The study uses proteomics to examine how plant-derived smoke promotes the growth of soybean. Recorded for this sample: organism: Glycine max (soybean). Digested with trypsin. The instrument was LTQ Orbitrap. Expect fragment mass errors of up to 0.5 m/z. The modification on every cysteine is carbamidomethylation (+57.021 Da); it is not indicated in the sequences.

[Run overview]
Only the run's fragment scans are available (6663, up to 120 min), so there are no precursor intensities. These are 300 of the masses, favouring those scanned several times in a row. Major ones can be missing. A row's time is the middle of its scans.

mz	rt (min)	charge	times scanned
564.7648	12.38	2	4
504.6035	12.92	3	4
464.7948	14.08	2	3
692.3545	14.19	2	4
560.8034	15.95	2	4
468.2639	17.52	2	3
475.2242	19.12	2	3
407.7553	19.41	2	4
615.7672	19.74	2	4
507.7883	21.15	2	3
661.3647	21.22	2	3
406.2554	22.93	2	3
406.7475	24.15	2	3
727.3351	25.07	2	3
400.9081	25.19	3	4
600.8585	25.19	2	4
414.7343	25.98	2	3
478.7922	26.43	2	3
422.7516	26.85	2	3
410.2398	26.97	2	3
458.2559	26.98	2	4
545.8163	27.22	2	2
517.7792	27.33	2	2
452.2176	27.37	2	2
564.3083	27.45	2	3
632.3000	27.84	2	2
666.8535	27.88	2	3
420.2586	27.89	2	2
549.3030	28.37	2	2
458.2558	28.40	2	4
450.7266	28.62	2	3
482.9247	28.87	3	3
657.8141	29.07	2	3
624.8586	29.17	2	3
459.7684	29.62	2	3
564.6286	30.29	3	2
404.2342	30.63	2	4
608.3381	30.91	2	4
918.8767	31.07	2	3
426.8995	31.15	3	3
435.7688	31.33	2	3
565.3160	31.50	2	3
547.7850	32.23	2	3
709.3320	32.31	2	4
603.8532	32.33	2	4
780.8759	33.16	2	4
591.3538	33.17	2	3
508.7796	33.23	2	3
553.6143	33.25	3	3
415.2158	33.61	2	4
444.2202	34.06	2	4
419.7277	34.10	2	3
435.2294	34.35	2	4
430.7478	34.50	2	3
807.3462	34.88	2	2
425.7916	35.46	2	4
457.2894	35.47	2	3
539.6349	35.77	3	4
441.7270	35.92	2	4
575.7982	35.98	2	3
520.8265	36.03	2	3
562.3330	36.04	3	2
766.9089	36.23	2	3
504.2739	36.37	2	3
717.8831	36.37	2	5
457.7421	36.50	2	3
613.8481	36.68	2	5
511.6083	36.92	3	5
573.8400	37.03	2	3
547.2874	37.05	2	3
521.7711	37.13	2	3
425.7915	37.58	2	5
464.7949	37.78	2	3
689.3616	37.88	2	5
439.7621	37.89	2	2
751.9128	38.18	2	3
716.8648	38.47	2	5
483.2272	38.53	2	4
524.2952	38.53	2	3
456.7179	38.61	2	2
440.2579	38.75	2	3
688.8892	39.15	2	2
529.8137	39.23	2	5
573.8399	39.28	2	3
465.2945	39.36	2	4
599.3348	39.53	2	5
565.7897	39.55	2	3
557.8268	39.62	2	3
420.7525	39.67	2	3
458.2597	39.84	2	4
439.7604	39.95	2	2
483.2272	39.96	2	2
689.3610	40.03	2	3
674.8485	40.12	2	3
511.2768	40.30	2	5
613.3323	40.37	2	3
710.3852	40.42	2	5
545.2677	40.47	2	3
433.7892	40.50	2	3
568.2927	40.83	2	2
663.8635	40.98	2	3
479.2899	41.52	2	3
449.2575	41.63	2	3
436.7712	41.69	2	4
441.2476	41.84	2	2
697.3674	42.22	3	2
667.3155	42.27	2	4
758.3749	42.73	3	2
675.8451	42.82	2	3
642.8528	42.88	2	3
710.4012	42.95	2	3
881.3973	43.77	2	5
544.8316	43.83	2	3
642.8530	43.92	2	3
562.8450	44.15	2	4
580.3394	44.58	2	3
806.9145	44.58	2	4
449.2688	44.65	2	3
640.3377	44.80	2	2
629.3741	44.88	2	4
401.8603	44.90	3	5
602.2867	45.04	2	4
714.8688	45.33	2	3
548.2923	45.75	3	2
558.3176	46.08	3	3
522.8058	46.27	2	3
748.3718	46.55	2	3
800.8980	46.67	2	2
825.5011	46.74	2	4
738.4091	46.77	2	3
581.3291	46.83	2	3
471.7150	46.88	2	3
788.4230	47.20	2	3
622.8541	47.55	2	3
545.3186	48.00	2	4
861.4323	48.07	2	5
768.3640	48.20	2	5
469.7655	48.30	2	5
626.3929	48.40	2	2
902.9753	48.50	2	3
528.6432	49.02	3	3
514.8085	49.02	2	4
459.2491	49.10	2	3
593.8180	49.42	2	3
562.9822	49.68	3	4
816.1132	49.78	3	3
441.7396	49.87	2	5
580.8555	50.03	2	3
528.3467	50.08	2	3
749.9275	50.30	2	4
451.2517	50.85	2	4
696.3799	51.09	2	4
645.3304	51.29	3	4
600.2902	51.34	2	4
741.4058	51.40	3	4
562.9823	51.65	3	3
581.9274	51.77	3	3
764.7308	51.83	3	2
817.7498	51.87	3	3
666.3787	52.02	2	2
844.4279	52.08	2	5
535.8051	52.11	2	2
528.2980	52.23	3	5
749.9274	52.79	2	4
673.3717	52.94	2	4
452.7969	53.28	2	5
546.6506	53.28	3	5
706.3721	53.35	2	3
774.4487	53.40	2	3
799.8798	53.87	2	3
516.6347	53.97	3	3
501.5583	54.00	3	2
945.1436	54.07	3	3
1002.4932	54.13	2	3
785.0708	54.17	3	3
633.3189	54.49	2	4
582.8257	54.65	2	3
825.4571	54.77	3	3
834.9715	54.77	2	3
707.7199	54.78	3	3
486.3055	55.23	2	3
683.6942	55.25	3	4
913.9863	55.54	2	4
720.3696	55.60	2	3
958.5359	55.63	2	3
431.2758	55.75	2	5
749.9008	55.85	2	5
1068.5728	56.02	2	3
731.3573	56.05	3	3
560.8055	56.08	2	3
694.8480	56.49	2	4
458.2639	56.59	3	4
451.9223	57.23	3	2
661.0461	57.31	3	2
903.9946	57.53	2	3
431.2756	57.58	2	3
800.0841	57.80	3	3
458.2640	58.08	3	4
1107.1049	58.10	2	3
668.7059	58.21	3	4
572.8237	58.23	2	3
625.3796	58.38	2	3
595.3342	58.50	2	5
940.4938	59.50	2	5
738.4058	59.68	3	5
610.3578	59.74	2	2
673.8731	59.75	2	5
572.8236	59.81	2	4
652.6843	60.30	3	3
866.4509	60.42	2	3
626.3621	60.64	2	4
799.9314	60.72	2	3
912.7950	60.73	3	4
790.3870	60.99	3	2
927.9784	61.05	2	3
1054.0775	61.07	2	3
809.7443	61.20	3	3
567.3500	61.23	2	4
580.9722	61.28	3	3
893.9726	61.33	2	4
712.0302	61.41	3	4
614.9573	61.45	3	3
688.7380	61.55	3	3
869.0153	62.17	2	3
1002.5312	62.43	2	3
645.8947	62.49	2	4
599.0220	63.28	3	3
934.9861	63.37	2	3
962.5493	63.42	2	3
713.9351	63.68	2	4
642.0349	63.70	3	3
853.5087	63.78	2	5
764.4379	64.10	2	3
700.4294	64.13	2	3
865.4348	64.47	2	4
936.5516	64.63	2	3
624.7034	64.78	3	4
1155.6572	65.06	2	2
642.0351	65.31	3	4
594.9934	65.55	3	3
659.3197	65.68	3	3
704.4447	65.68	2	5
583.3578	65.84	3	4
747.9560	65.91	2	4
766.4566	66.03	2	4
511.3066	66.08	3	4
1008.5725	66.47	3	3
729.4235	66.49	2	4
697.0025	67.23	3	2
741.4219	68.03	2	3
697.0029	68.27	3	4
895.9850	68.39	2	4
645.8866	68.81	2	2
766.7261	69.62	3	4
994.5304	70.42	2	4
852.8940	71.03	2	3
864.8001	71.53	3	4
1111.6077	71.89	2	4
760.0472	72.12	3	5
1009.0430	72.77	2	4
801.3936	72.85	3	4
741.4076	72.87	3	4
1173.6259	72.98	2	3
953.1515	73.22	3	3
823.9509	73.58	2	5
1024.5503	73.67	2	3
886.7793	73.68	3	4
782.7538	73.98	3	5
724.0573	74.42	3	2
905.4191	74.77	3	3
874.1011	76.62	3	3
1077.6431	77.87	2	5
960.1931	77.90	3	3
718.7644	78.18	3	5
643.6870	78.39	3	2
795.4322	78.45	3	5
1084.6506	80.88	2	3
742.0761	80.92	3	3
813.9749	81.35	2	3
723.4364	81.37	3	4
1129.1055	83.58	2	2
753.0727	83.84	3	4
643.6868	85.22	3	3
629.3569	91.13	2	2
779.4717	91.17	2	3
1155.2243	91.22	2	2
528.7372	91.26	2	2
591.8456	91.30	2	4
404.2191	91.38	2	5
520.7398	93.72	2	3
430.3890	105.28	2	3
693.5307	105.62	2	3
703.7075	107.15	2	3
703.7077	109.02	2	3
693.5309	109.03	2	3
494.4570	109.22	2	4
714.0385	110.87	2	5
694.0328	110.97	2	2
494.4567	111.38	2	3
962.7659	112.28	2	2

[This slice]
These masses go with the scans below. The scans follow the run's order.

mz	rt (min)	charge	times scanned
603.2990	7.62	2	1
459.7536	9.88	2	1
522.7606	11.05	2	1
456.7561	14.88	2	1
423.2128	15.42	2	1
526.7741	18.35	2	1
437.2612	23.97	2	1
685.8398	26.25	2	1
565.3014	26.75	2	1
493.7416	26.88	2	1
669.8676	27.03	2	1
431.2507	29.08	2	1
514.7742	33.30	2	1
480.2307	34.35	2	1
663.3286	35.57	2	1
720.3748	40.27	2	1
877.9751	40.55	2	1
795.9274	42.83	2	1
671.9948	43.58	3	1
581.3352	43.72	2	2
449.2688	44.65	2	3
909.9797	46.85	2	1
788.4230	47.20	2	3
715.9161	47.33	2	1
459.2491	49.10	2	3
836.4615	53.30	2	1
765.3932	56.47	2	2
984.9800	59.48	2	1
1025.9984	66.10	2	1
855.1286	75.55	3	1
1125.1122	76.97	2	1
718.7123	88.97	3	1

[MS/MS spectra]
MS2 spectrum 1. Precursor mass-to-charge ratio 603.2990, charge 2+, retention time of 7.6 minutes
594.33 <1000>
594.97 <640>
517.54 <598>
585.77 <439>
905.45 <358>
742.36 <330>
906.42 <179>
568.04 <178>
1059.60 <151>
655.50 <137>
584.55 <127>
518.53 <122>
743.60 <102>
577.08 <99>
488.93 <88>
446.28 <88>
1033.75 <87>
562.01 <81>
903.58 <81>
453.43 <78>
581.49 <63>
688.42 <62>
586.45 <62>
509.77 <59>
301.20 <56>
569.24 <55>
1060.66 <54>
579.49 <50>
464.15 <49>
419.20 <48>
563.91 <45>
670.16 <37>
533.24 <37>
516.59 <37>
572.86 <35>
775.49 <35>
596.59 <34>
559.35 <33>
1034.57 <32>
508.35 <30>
Possible sequences:
1. ATGAYSHSQGVK (confidence 0.99)
Peak identities: 655.50 y6+, 742.36 y7+, 905.45 y8+, 453.43 y8++, 488.93 y9++, 1033.75 y10+, 517.54 y10++, 568.04 y11++, 301.20 b4+, 464.15 b5+, 688.42 b7+, 775.49 b8+, 903.58 b9+, 1059.60 b11+, 446.28 b5-H2O+, 533.24 b6-H2O+, 594.33 p-H2O++, 906.42 y8+ iso1, 1034.57 y10+ iso1, 1060.66 b11+ iso1

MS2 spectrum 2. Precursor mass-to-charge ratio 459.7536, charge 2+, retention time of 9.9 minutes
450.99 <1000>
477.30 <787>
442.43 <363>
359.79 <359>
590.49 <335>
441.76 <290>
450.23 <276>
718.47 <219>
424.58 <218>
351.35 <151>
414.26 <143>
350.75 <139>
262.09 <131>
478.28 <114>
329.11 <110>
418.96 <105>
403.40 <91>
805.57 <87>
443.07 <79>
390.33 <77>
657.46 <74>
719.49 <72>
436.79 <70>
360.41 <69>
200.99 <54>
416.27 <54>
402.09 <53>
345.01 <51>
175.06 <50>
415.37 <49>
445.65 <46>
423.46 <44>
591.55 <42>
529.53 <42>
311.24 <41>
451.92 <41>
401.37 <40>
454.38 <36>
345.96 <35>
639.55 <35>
Possible sequences:
1. ISQISQSR (confidence 0.99)
Peak identities: 175.06 y1+, 262.09 y2+, 390.33 y3+, 477.30 y4+, 590.49 y5+, 718.47 y6+, 359.79 y6++, 805.57 y7+, 403.40 y7++, 329.11 b3+, 442.43 b4+, 529.53 b5+, 657.46 b6+, 350.75 y6-H2O++, 311.24 b3-H2O+, 639.55 b6-H2O+, 414.26 a4+, 450.99 p-H2O++, 478.28 y4+ iso1, 591.55 y5+ iso1, 719.49 y6+ iso1

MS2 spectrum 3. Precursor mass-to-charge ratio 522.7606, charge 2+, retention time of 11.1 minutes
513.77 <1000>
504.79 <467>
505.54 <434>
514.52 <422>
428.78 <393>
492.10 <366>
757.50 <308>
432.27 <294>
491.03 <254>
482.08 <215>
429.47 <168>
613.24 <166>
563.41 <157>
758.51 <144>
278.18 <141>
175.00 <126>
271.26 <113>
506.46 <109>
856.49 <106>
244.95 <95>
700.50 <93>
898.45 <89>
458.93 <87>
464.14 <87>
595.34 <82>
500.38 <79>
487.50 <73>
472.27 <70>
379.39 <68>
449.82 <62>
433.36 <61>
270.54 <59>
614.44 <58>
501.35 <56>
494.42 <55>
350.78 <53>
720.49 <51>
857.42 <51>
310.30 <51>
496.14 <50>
Possible sequences:
1. TSVGHMPSTK (confidence 0.99)
Peak identities: 432.27 y4+, 563.41 y5+, 700.50 y6+, 350.78 y6++, 757.50 y7+, 379.39 y7++, 856.49 y8+, 428.78 y8++, 472.27 y9++, 482.08 b5+, 613.24 b6+, 898.45 b9+, 449.82 b9++, 464.14 b5-H2O+, 595.34 b6-H2O+, 513.77 p-H2O++, 433.36 y4+ iso1, 614.44 b6+ iso1, 758.51 y7+ iso1, 857.42 y8+ iso1

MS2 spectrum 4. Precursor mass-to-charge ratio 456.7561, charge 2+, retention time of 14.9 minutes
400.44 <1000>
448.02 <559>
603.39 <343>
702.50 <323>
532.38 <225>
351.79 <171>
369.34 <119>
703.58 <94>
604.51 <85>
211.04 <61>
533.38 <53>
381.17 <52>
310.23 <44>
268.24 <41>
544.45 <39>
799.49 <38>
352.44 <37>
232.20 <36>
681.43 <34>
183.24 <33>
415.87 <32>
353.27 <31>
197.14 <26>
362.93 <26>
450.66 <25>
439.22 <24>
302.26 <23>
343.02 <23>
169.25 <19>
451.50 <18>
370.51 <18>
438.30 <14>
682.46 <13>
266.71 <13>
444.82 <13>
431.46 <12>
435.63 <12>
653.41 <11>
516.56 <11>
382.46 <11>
Possible sequences:
1. LPVAYHGR (confidence 0.99)
Peak identities: 232.20 y2+, 369.34 y3+, 532.38 y4+, 603.39 y5+, 302.26 y5++, 702.50 y6+, 351.79 y6++, 799.49 y7+, 400.44 y7++, 211.04 b2+, 310.23 b3+, 381.17 b4+, 544.45 b5+, 681.43 b6+, 183.24 a2+, 448.02 p-H2O++, 370.51 y3+ iso1, 533.38 y4+ iso1, 604.51 y5+ iso1, 682.46 b6+ iso1, 703.58 y6+ iso1

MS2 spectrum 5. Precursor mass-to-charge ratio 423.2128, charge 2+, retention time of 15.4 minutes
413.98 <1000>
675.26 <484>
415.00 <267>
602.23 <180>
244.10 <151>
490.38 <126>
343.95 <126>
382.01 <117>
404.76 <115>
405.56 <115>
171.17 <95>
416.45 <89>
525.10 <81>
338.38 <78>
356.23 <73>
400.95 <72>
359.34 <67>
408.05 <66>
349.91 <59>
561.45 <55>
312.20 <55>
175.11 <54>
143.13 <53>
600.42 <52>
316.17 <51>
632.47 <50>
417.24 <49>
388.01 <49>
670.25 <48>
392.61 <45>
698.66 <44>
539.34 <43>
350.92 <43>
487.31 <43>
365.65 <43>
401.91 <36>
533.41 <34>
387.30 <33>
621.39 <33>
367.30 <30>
Possible sequences:
1. GINAMDPK (confidence 0.99)
Peak identities: 244.10 y2+, 359.34 y3+, 490.38 y4+, 561.45 y5+, 675.26 y6+, 171.17 b2+, 356.23 b4+, 487.31 b5+, 602.23 b6+, 143.13 a2+, 413.98 p-H2O++

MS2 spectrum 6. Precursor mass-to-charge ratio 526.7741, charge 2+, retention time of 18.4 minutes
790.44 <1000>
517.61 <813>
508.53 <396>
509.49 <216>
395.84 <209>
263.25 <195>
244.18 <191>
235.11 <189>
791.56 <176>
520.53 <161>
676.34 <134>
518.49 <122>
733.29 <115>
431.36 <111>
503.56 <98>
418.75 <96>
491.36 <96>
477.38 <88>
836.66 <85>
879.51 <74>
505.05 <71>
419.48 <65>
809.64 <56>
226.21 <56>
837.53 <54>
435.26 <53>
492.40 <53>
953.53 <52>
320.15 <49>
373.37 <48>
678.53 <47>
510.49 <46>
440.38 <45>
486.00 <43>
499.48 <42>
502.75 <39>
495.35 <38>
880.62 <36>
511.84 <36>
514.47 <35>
Possible sequences:
1. VYGPTYGAPK (confidence 0.99)
Peak identities: 244.18 y2+, 733.29 y7+, 790.44 y8+, 395.84 y8++, 953.53 y9+, 477.38 y9++, 263.25 b2+, 320.15 b3+, 809.64 b8+, 226.21 y2-H2O+, 235.11 a2+, 517.61 p-H2O++, 791.56 y8+ iso1

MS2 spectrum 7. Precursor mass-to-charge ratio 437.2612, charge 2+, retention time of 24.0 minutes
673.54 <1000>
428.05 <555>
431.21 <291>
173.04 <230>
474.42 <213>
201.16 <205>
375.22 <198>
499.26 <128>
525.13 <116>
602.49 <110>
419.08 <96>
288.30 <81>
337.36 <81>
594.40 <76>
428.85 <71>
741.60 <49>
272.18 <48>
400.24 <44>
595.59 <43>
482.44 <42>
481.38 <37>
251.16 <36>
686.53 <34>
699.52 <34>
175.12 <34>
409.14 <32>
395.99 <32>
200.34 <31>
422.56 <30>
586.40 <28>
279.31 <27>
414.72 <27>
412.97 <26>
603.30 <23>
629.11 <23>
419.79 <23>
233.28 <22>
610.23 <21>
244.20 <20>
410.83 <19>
Possible sequences:
1. SIAQVSLR (confidence 0.75)
2. TVAQVSLR (confidence 0.25)
The evidence is split between these peptides.
Peak identities, taking the likeliest candidate: 175.12 y1+, 288.30 y2+, 375.22 y3+, 474.42 y4+, 602.49 y5+, 673.54 y6+, 337.36 y6++, 201.16 b2+, 272.18 b3+, 400.24 b4+, 499.26 b5+, 586.40 b6+, 699.52 b7+, 481.38 b5-H2O+, 482.44 b5-NH3+, 173.04 a2+, 244.20 a3+, 428.05 p-H2O++, 603.30 y5+ iso1

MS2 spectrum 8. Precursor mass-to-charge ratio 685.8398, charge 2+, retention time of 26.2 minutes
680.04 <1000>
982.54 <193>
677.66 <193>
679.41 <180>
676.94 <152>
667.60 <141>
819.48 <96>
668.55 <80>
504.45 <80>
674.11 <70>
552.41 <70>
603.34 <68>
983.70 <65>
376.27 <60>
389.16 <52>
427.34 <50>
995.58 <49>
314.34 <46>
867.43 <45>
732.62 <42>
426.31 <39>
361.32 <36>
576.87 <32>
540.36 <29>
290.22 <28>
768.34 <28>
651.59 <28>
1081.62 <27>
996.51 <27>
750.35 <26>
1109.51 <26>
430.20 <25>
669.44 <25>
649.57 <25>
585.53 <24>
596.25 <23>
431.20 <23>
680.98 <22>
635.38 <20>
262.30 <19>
Possible sequences:
1. FAAVYSEVQNSR (confidence 0.99)
Peak identities: 376.27 y3+, 504.45 y4+, 603.34 y5+, 732.62 y6+, 819.48 y7+, 982.54 y8+, 576.87 y10++, 290.22 b3+, 389.16 b4+, 552.41 b5+, 768.34 b7+, 867.43 b8+, 995.58 b9+, 1109.51 b10+, 585.53 y5-H2O+, 750.35 b7-H2O+, 361.32 a4+, 676.94 p-H2O++, 983.70 y8+ iso1, 996.51 b9+ iso1

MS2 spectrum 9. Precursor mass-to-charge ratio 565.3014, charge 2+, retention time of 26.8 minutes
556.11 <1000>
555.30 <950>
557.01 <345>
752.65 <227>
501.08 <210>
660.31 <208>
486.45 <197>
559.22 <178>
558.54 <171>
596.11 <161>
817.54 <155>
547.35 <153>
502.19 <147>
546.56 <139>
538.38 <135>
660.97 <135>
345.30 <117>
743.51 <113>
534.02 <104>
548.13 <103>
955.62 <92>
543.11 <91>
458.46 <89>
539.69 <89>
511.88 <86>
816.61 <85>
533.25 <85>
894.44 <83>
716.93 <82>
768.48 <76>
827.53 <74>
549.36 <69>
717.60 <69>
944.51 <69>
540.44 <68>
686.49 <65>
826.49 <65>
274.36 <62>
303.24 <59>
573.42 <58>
Possible sequences:
1. SANNGLDIAVR (confidence 0.99)
Peak identities: 274.36 y2+, 345.30 y3+, 458.46 y4+, 573.42 y5+, 686.49 y6+, 743.51 y7+, 486.45 y9++, 955.62 b10+, 540.44 b6-NH3+, 768.48 b8-NH3+, 556.11 p-H2O++

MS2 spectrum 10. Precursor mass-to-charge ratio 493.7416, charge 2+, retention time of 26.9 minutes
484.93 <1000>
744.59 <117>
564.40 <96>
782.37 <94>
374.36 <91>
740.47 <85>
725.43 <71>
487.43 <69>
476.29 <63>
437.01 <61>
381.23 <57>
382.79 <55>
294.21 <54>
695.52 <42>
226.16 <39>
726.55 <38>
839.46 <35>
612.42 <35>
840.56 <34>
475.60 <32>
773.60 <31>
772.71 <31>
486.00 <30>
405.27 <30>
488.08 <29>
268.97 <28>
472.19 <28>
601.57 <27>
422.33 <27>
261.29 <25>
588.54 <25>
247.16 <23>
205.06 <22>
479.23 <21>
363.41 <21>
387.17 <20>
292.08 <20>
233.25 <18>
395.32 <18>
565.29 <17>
Possible sequences:
1. FGSMAAQFK (confidence 0.99)
Peak identities: 294.21 y2+, 422.33 y3+, 564.40 y5+, 695.52 y6+, 782.37 y7+, 839.46 y8+, 205.06 b2+, 484.93 p-H2O++

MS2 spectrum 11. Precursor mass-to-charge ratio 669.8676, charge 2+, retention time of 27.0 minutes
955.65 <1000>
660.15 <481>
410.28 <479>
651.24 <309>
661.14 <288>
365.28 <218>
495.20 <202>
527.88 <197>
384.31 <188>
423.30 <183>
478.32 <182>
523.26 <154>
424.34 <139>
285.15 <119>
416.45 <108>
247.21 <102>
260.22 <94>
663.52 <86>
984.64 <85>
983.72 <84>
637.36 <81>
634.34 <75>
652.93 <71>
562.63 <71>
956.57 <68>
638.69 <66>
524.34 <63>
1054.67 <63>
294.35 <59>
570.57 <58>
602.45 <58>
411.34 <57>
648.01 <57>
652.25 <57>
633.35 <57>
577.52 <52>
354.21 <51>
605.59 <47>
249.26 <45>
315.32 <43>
Possible sequences:
1. GQVVPGYGHGVLR (confidence 0.90)
Peak identities: 955.65 y9+, 478.32 y9++, 1054.67 y10+, 527.88 y10++, 577.52 y11++, 285.15 b3+, 384.31 b4+, 956.57 y9+ iso1

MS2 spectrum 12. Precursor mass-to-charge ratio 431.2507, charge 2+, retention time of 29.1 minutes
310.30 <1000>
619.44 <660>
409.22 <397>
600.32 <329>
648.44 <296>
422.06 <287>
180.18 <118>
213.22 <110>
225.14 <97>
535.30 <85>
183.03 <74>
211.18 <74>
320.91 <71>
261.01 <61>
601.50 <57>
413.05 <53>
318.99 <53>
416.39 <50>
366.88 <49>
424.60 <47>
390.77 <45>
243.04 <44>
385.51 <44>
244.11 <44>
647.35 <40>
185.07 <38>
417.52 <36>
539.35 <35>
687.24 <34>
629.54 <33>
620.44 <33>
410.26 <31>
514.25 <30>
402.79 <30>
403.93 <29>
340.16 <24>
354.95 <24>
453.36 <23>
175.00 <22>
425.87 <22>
Possible sequences:
1. KNPLAYR (confidence 0.55)
2. GKGPLSFR (confidence 0.40)
The evidence is split between these peptides.
Peak identities, taking the likeliest candidate: 175.00 y1+, 409.22 y3+, 619.44 y5+, 310.30 y5++, 243.04 b2+, 340.16 b3+, 453.36 b4+, 687.24 b6+, 225.14 b2-H2O+, 422.06 p-H2O++, 410.26 y3+ iso1, 620.44 y5+ iso1

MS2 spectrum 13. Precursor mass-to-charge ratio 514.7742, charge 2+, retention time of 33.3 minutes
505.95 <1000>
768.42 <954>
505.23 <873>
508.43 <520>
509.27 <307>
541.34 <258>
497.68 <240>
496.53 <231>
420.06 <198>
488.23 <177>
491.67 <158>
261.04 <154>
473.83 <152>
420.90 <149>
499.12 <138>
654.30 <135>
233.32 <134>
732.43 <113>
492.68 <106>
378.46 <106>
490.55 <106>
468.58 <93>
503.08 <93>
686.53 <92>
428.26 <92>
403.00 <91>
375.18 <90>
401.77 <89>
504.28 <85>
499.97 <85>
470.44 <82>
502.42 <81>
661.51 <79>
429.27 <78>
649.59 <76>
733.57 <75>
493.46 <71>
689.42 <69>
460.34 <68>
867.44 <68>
Possible sequences:
1. LFNLYSSGK (confidence 0.99)
Peak identities: 541.34 y5+, 654.30 y6+, 768.42 y7+, 261.04 b2+, 375.18 b3+, 488.23 b4+, 233.32 a2+, 460.34 a4+, 505.95 p-H2O++

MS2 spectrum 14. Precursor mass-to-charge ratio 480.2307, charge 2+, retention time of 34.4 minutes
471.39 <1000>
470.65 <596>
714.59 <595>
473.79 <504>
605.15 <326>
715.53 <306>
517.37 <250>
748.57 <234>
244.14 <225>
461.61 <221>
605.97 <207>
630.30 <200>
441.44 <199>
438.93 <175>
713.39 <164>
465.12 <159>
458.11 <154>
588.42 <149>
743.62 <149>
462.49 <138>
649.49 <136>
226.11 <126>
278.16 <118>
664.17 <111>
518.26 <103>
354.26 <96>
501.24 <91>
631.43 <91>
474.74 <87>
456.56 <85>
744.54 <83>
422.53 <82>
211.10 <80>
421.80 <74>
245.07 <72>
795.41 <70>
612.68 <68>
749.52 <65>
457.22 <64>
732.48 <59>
Possible sequences:
1. SQRNDDPK (confidence 0.98)
Peak identities: 244.14 y2+, 588.42 y5+, 226.11 y2-H2O+, 457.22 y4-NH3+, 354.26 b3-H2O+, 795.41 b7-H2O+, 471.39 p-H2O++

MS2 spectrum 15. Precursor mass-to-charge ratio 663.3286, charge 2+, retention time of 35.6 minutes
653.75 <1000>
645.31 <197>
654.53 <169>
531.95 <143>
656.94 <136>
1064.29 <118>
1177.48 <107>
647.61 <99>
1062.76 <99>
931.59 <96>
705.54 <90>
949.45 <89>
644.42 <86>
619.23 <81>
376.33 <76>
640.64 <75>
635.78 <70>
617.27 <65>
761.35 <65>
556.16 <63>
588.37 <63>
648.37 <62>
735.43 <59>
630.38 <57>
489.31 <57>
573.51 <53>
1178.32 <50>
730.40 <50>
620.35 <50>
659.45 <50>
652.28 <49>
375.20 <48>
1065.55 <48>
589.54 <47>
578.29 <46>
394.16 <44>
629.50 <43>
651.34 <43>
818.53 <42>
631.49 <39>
Possible sequences:
1. FDMGGSAAVLGTAK with an M+1 precursor (confidence 0.90)
Peak identities: 489.31 y5+, 588.37 y6+, 659.45 y7+, 730.40 y8+, 931.59 y11+, 1062.76 y12+, 531.95 y12++, 1177.48 y13+, 394.16 b3+, 949.45 b10+, 818.53 b9-H2O+, 653.75 p-H2O++, 1178.32 y13+ iso1

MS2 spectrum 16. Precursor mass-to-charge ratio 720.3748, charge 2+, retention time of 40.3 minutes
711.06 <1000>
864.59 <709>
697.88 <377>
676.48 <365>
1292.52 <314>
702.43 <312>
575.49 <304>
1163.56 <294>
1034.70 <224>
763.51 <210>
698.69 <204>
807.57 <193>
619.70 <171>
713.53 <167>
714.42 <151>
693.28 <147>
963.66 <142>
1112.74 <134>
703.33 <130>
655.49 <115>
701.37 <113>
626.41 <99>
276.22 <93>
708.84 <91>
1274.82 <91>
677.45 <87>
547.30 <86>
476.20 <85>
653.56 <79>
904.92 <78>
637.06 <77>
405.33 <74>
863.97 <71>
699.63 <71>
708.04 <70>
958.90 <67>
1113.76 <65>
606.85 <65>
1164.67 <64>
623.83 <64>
Possible sequences:
1. FQEAVGMGPYLVK with an M+1 precursor (confidence 0.99)
Peak identities: 619.70 y5+, 676.48 y6+, 807.57 y7+, 864.59 y8+, 963.66 y9+, 1034.70 y10+, 276.22 b2+, 405.33 b3+, 476.20 b4+, 575.49 b5+, 763.51 b7+, 547.30 a5+, 1274.82 b12-H2O+ or y12-NH3+, 711.06 p-H2O++, 677.45 y6+ iso1

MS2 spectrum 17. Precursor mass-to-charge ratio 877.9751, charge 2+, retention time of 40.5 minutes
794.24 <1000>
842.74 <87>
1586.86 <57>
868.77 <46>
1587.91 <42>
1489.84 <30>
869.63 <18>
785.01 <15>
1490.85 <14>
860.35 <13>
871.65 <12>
Possible sequences:
1. APPPGPYSGTSTLALVAR (confidence 0.60)
2. other (confidence 0.40)
Peak identities: 1489.84 y15+, 1586.86 y16+, 794.24 y16++, 842.74 y17++, 868.77 p-H2O++, 1490.85 y15+ iso1, 1587.91 y16+ iso1

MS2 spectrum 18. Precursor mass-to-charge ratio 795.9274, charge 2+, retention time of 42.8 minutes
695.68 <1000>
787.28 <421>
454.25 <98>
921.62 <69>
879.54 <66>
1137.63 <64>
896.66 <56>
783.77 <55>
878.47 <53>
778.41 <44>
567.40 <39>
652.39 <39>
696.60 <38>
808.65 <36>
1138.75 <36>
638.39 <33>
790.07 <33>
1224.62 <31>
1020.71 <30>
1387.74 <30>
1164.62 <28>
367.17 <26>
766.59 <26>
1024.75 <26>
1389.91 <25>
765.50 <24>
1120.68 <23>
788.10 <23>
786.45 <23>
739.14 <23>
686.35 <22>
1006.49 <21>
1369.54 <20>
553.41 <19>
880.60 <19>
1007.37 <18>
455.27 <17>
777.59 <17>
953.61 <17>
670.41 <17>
Possible sequences:
1. NSPQGSVLLGAISYGK (confidence 0.99)
Peak identities: 367.17 y3+, 454.25 y4+, 567.40 y5+, 638.39 y6+, 808.65 y8+, 921.62 y9+, 1020.71 y10+, 1164.62 y12+, 1389.91 y14+, 739.14 y15++, 670.41 b7+, 896.66 b9+, 953.61 b10+, 1024.75 b11+, 1137.63 b12+, 1224.62 b13+, 1387.74 b14+, 553.41 b6-H2O+, 652.39 b7-H2O+, 765.50 b8-H2O+, 766.59 b8-NH3+, 878.47 b9-H2O+, 879.54 b9-NH3+, 1006.49 b11-H2O+, 1120.68 b12-NH3+, 695.68 y14++ or y7+, 787.28 p-H2O++, 455.27 y4+ iso1, 880.60 b9-NH3+ iso1, 1138.75 b12+ iso1

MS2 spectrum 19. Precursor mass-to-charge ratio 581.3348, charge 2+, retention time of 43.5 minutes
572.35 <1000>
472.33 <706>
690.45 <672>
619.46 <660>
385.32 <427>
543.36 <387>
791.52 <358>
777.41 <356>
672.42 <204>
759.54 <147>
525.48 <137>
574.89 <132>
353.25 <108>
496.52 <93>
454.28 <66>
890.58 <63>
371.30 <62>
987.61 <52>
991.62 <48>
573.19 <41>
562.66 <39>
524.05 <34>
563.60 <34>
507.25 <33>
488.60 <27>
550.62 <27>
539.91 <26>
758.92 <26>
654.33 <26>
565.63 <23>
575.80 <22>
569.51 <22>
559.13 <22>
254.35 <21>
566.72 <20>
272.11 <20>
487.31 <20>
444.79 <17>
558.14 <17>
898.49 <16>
Possible sequences:
1. GITVTAFSPLR (confidence 0.99)
Peak identities: 385.32 y3+, 619.46 y5+, 690.45 y6+, 791.52 y7+, 890.58 y8+, 991.62 y9+, 496.52 y9++, 371.30 b4+, 543.36 b6+, 777.41 b8+, 987.61 b10+, 254.35 b3-H2O+, 353.25 b4-H2O+, 525.48 b6-H2O+, 759.54 b8-H2O+, 472.33 y4+ or b5+, 672.42 b7-H2O+ or y6-H2O+, 572.35 p-H2O++

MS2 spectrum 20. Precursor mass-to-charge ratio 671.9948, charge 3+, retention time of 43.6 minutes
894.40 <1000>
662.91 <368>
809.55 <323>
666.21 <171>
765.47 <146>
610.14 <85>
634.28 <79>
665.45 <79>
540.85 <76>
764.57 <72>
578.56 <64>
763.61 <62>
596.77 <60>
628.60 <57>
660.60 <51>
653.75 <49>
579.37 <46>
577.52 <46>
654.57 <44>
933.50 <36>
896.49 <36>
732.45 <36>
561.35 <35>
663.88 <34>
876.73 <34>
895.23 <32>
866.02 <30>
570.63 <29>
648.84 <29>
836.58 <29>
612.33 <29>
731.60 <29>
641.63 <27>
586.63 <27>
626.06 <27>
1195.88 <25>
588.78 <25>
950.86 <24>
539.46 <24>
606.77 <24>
Possible sequences:
1. LLGLSCDDVQSHNEWIK (confidence 0.99)
Peak identities: 765.47 y12++, 809.55 y13++, 866.02 y14++, 894.40 y15++, 662.91 b12++, 666.21 p-H2O+++

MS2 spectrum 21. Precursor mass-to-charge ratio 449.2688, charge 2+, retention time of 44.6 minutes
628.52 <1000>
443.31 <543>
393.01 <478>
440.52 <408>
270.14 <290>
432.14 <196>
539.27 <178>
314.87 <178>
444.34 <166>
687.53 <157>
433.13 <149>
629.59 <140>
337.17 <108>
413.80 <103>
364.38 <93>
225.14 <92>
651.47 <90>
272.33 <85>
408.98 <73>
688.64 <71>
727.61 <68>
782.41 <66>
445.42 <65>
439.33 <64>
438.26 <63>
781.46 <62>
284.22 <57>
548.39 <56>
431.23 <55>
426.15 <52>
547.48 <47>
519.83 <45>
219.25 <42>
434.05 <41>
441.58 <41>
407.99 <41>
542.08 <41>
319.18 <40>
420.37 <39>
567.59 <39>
Possible sequences: unidentified

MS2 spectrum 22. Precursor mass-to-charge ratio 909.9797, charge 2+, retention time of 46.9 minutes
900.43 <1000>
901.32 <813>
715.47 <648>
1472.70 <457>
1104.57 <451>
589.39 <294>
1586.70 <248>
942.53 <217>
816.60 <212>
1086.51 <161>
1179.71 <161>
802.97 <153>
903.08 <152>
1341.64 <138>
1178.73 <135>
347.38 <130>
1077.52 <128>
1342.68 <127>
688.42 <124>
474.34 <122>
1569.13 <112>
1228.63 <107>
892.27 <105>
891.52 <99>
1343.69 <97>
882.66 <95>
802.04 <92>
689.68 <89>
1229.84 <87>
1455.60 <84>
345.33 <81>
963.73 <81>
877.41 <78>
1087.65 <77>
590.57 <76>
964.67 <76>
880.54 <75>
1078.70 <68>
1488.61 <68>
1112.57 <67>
Possible sequences:
1. TILSTETMNIPDGVSIK (confidence 0.85)
2. other (confidence 0.15)
Peak identities: 347.38 y3+, 715.47 y7+, 942.53 y9+, 802.97 y15++, 877.41 b8+, 1104.57 b10+, 1472.70 b14+, 1086.51 b10-H2O+

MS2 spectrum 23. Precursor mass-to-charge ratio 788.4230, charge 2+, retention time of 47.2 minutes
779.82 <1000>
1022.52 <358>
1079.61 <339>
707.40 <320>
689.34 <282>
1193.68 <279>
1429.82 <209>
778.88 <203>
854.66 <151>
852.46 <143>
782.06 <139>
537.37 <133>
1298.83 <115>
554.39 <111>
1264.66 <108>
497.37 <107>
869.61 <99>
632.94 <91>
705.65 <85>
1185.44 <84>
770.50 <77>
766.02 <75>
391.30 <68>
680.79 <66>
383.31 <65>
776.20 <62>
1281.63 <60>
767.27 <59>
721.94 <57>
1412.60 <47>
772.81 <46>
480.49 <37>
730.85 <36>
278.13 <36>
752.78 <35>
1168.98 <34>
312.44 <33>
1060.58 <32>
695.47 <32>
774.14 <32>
Possible sequences:
1. VVIANGPAFGCVLMK (confidence 0.99)
Peak identities: 278.13 y2+, 391.30 y3+, 707.40 y6+, 854.66 y7+, 1022.52 y9+, 1079.61 y10+, 1193.68 y11+, 1264.66 y12+, 632.94 y12++, 312.44 b3+, 383.31 b4+, 497.37 b5+, 554.39 b6+, 869.61 b9+, 1298.83 b13+, 1429.82 b14+, 480.49 b5-NH3+, 537.37 b6-NH3+, 852.46 b9-NH3+, 1281.63 b13-NH3+, 689.34 y6-H2O+ or y13++, 779.82 p-H2O++

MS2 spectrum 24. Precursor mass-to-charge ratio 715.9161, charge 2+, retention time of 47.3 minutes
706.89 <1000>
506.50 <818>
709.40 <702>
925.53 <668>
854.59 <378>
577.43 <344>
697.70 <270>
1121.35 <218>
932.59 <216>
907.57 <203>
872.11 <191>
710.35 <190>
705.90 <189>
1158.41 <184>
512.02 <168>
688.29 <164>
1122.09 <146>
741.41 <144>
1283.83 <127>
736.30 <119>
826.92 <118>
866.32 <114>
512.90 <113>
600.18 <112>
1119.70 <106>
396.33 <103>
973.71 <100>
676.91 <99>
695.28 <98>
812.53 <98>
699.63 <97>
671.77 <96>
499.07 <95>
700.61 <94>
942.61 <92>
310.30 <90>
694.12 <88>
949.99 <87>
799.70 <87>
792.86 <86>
Possible sequences:
1. LGSQIEILAPVKY (confidence 0.90)
Peak identities: 310.30 y2+, 506.50 y4+, 577.43 y5+, 932.59 y8+, 741.41 b7+, 854.59 b8+, 925.53 b9+, 907.57 b9-H2O+, 706.89 p-H2O++

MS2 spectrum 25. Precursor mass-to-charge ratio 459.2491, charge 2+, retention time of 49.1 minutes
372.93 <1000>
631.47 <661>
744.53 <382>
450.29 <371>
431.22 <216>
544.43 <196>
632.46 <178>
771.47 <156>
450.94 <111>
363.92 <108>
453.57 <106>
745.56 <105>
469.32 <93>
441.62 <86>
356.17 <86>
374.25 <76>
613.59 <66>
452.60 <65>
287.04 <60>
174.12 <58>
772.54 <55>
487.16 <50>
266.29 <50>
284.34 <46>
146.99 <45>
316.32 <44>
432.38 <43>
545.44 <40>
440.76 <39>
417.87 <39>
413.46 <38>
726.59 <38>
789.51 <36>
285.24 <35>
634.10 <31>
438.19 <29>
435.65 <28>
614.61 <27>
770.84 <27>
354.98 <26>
Possible sequences:
1. (ac)-MLSIFHK (confidence 0.99)
Peak identities: 284.34 y2+, 431.22 y3+, 544.43 y4+, 631.47 y5+, 316.32 y5++, 744.53 y6+, 372.93 y6++, 174.12 b1+, 374.25 b3+, 771.47 b6+, 266.29 y2-H2O+, 726.59 y6-H2O+, 363.92 y6-H2O++, 356.17 b3-H2O+, 469.32 b4-H2O+, 450.29 p-H2O++, 432.38 y3+ iso1, 545.44 y4+ iso1, 632.46 y5+ iso1, 745.56 y6+ iso1, 772.54 b6+ iso1

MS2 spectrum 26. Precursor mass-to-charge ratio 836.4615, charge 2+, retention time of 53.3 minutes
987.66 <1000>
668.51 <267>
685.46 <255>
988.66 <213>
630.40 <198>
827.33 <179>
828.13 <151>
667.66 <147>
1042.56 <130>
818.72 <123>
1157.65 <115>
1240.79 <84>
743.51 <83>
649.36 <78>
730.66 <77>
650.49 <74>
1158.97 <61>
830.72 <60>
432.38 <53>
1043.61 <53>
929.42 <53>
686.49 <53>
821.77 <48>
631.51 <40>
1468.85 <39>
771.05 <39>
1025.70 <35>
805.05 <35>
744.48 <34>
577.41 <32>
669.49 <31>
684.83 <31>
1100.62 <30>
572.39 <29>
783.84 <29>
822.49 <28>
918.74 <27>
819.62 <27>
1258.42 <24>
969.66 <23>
Possible sequences:
1. LVNSTGIPFLPTPMGK (confidence 0.99)
Peak identities: 432.38 y4+, 630.40 y6+, 743.51 y7+, 987.66 y9+, 1100.62 y10+, 1157.65 y11+, 730.66 y14++, 572.39 b6+, 685.46 b7+, 1042.56 b10+, 1240.79 b12+, 1468.85 b14+, 969.66 y9-H2O+, 771.05 y15-H2O++, 668.51 b7-NH3+, 1025.70 b10-NH3+, 827.33 p-H2O++, 631.51 y6+ iso1, 669.49 b7-NH3+ iso1, 686.49 b7+ iso1, 744.48 y7+ iso1, 988.66 y9+ iso1, 1043.61 b10+ iso1

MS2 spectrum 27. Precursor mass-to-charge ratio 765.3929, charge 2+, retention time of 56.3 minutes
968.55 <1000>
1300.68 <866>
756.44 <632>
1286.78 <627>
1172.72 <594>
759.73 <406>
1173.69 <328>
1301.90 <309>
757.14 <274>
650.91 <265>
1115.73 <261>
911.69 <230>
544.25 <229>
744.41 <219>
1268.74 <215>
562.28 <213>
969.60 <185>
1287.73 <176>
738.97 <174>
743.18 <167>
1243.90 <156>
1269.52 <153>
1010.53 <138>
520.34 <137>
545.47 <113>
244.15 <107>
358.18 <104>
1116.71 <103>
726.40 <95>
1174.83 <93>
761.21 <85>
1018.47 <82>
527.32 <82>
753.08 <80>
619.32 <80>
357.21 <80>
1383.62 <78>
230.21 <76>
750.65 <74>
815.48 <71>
Possible sequences:
1. TQGAGFGPFFYLPK (confidence 0.99)
Peak identities: 244.15 y2+, 357.21 y3+, 520.34 y4+, 911.69 y7+, 968.55 y8+, 1115.73 y9+, 1172.72 y10+, 1243.90 y11+, 1300.68 y12+, 650.91 y12++, 230.21 b2+, 358.18 b4+, 562.28 b6+, 619.32 b7+, 1010.53 b10+, 1286.78 b12+, 1383.62 b13+, 544.25 b6-H2O+, 1268.74 b12-H2O+, 756.44 p-H2O++, 969.60 y8+ iso1, 1116.71 y9+ iso1, 1287.73 b12+ iso1

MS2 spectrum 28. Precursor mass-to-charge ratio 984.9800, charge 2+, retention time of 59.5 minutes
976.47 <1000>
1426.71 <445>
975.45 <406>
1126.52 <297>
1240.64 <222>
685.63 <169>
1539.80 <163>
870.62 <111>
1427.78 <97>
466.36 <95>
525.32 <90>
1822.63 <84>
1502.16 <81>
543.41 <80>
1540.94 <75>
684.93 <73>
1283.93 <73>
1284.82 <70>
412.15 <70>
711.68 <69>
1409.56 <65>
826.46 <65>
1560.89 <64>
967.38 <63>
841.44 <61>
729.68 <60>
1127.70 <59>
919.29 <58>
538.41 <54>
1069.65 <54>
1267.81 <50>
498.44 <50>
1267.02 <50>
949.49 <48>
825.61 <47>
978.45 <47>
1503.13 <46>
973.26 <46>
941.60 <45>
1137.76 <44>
Possible sequences:
1. TQTVIWNGPMGVFEFDK (confidence 0.99)
Peak identities: 538.41 y4+, 685.63 y5+, 841.44 y7+, 1069.65 y9+, 1126.52 y10+, 1240.64 y11+, 1426.71 y12+, 1539.80 y13+, 870.62 y15++, 543.41 b5+, 729.68 b6+, 1560.89 b14+, 1822.63 b16+, 1409.56 y12-NH3+, 412.15 b4-H2O+, 525.32 b5-H2O+, 711.68 b6-H2O+, 825.61 b7-H2O+, 826.46 b7-NH3+, 1267.81 b12-NH3+, 976.47 p-H2O++, 1127.70 y10+ iso1, 1427.78 y12+ iso1, 1540.94 y13+ iso1

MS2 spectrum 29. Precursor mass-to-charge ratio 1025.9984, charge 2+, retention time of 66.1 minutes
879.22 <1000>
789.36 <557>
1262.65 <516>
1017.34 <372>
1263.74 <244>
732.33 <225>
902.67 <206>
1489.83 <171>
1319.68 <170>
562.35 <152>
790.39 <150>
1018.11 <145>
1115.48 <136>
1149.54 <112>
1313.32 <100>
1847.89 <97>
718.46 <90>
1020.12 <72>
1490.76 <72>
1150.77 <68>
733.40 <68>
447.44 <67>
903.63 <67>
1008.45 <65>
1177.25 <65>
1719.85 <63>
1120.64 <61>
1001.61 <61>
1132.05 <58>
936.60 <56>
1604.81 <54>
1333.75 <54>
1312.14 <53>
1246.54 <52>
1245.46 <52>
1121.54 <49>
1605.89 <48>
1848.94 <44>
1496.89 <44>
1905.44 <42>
Possible sequences:
1. FFPYYAFNVLGGLDNEGK (confidence 0.99)
Peak identities: 447.44 y4+, 562.35 y5+, 732.33 y7+, 902.67 y9+, 1001.61 y10+, 1115.48 y11+, 1262.65 y12+, 1333.75 y13+, 1496.89 y14+, 879.22 y16++, 718.46 b5+, 936.60 b7+, 1149.54 b9+, 1319.68 b11+, 1489.83 b13+, 1604.81 b14+, 1847.89 b16+, 789.36 y8+ or b6+, 1017.34 p-H2O++, 733.40 y7+ iso1, 903.63 y9+ iso1, 1263.74 y12+ iso1, 1490.76 b13+ iso1, 1605.89 b14+ iso1, 1848.94 b16+ iso1

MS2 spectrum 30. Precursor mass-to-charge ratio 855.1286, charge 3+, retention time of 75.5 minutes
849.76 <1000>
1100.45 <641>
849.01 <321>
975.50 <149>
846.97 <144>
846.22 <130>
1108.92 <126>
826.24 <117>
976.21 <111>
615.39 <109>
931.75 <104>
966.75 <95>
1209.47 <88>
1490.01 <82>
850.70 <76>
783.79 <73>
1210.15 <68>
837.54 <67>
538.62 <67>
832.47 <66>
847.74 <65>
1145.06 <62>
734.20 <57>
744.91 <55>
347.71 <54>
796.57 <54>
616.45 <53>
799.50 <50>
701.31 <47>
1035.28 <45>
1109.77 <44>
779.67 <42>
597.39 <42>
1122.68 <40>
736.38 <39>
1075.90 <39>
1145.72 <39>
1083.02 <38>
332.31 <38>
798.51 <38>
Possible sequences:
1. FSIPGISPGIIFTGTPLEIEFAEK (confidence 0.90)
Peak identities: 736.38 y6+, 931.75 y17++, 975.50 y18++, 799.50 b8+, 744.91 b15++, 1209.47 b23++, 597.39 b6-H2O+, 1100.45 b21-H2O++, 615.39 b6+ or b12++, 1108.92 y21++ or b21++, 849.01 p-H2O+++

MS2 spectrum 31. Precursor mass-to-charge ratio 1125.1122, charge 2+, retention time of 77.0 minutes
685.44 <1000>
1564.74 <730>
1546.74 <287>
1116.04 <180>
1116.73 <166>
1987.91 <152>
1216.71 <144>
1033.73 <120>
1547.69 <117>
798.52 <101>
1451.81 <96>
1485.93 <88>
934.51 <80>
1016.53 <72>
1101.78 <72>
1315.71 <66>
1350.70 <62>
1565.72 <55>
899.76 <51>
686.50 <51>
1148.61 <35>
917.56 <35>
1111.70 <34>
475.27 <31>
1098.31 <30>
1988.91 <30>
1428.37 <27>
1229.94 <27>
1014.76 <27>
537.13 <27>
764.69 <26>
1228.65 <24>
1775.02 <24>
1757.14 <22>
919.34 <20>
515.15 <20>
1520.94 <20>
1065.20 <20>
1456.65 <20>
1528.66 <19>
Possible sequences:
1. YLNFLLGLVDSDTLPLNVSR (confidence 0.99)
Peak identities: 475.27 y4+, 685.44 y6+, 798.52 y7+, 899.76 y8+, 1014.76 y9+, 1101.78 y10+, 1216.71 y11+, 1315.71 y12+, 1485.93 y14+, 764.69 b6+, 934.51 b8+, 1033.73 b9+, 1148.61 b10+, 1350.70 b12+, 1451.81 b13+, 1564.74 b14+, 1775.02 b16+, 1987.91 b18+, 917.56 b8-NH3+, 1016.53 b9-NH3+, 1546.74 b14-H2O+, 1757.14 b16-H2O+, 1116.04 p-H2O++, 686.50 y6+ iso1, 1547.69 b14-H2O+ iso1, 1565.72 b14+ iso1, 1988.91 b18+ iso1

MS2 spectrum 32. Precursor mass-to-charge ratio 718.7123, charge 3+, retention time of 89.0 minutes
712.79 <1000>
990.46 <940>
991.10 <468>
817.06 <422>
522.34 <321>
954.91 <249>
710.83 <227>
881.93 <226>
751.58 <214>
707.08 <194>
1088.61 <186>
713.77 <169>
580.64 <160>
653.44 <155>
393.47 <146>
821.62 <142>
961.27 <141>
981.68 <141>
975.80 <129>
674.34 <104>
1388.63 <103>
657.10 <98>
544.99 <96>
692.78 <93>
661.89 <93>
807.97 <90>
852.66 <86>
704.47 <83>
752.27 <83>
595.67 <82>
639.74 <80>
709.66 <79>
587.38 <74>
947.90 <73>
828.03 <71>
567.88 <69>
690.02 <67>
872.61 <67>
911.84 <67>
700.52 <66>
Possible sequences:
1. LNYTEAVALIATQIMEFAR (confidence 0.90)
Peak identities: 393.47 y3+, 522.34 y4+, 653.44 y5+, 975.80 b9+, 1088.61 b10+, 544.99 b10++, 580.64 b11++, 1388.63 b13+, 751.58 b14++, 817.06 b15++, 881.93 b16++, 990.46 b18++, 674.34 b6-H2O+, 807.97 b15-H2O++, 872.61 b16-H2O++, 981.68 b18-H2O++, 712.79 p-H2O+++

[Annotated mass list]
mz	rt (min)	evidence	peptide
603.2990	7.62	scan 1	ATGAYSHSQGVK
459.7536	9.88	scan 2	ISQISQSR
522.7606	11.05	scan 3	TSVGHMPSTK
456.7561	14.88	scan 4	LPVAYHGR
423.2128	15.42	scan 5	GINAMDPK
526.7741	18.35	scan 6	VYGPTYGAPK
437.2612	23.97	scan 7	SIAQVSLR (uncertain)
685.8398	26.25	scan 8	FAAVYSEVQNSR
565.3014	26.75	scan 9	SANNGLDIAVR
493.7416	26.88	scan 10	FGSMAAQFK
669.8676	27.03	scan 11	GQVVPGYGHGVLR
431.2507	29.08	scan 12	KNPLAYR (uncertain)
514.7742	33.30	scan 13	LFNLYSSGK
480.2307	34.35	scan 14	SQRNDDPK
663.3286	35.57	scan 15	FDMGGSAAVLGTAK with an M+1 precursor
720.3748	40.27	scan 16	FQEAVGMGPYLVK with an M+1 precursor
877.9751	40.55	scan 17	APPPGPYSGTSTLALVAR (uncertain)
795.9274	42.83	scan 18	NSPQGSVLLGAISYGK
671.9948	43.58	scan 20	LLGLSCDDVQSHNEWIK
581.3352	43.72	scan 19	GITVTAFSPLR
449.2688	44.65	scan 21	unlabelled
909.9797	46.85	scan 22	TILSTETMNIPDGVSIK
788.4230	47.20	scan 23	VVIANGPAFGCVLMK
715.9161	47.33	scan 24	LGSQIEILAPVKY
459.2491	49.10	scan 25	(ac)-MLSIFHK
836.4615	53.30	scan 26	LVNSTGIPFLPTPMGK
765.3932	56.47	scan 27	TQGAGFGPFFYLPK
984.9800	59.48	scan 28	TQTVIWNGPMGVFEFDK
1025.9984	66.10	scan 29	FFPYYAFNVLGGLDNEGK
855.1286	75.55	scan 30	FSIPGISPGIIFTGTPLEIEFAEK
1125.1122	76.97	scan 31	YLNFLLGLVDSDTLPLNVSR
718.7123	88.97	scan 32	LNYTEAVALIATQIMEFAR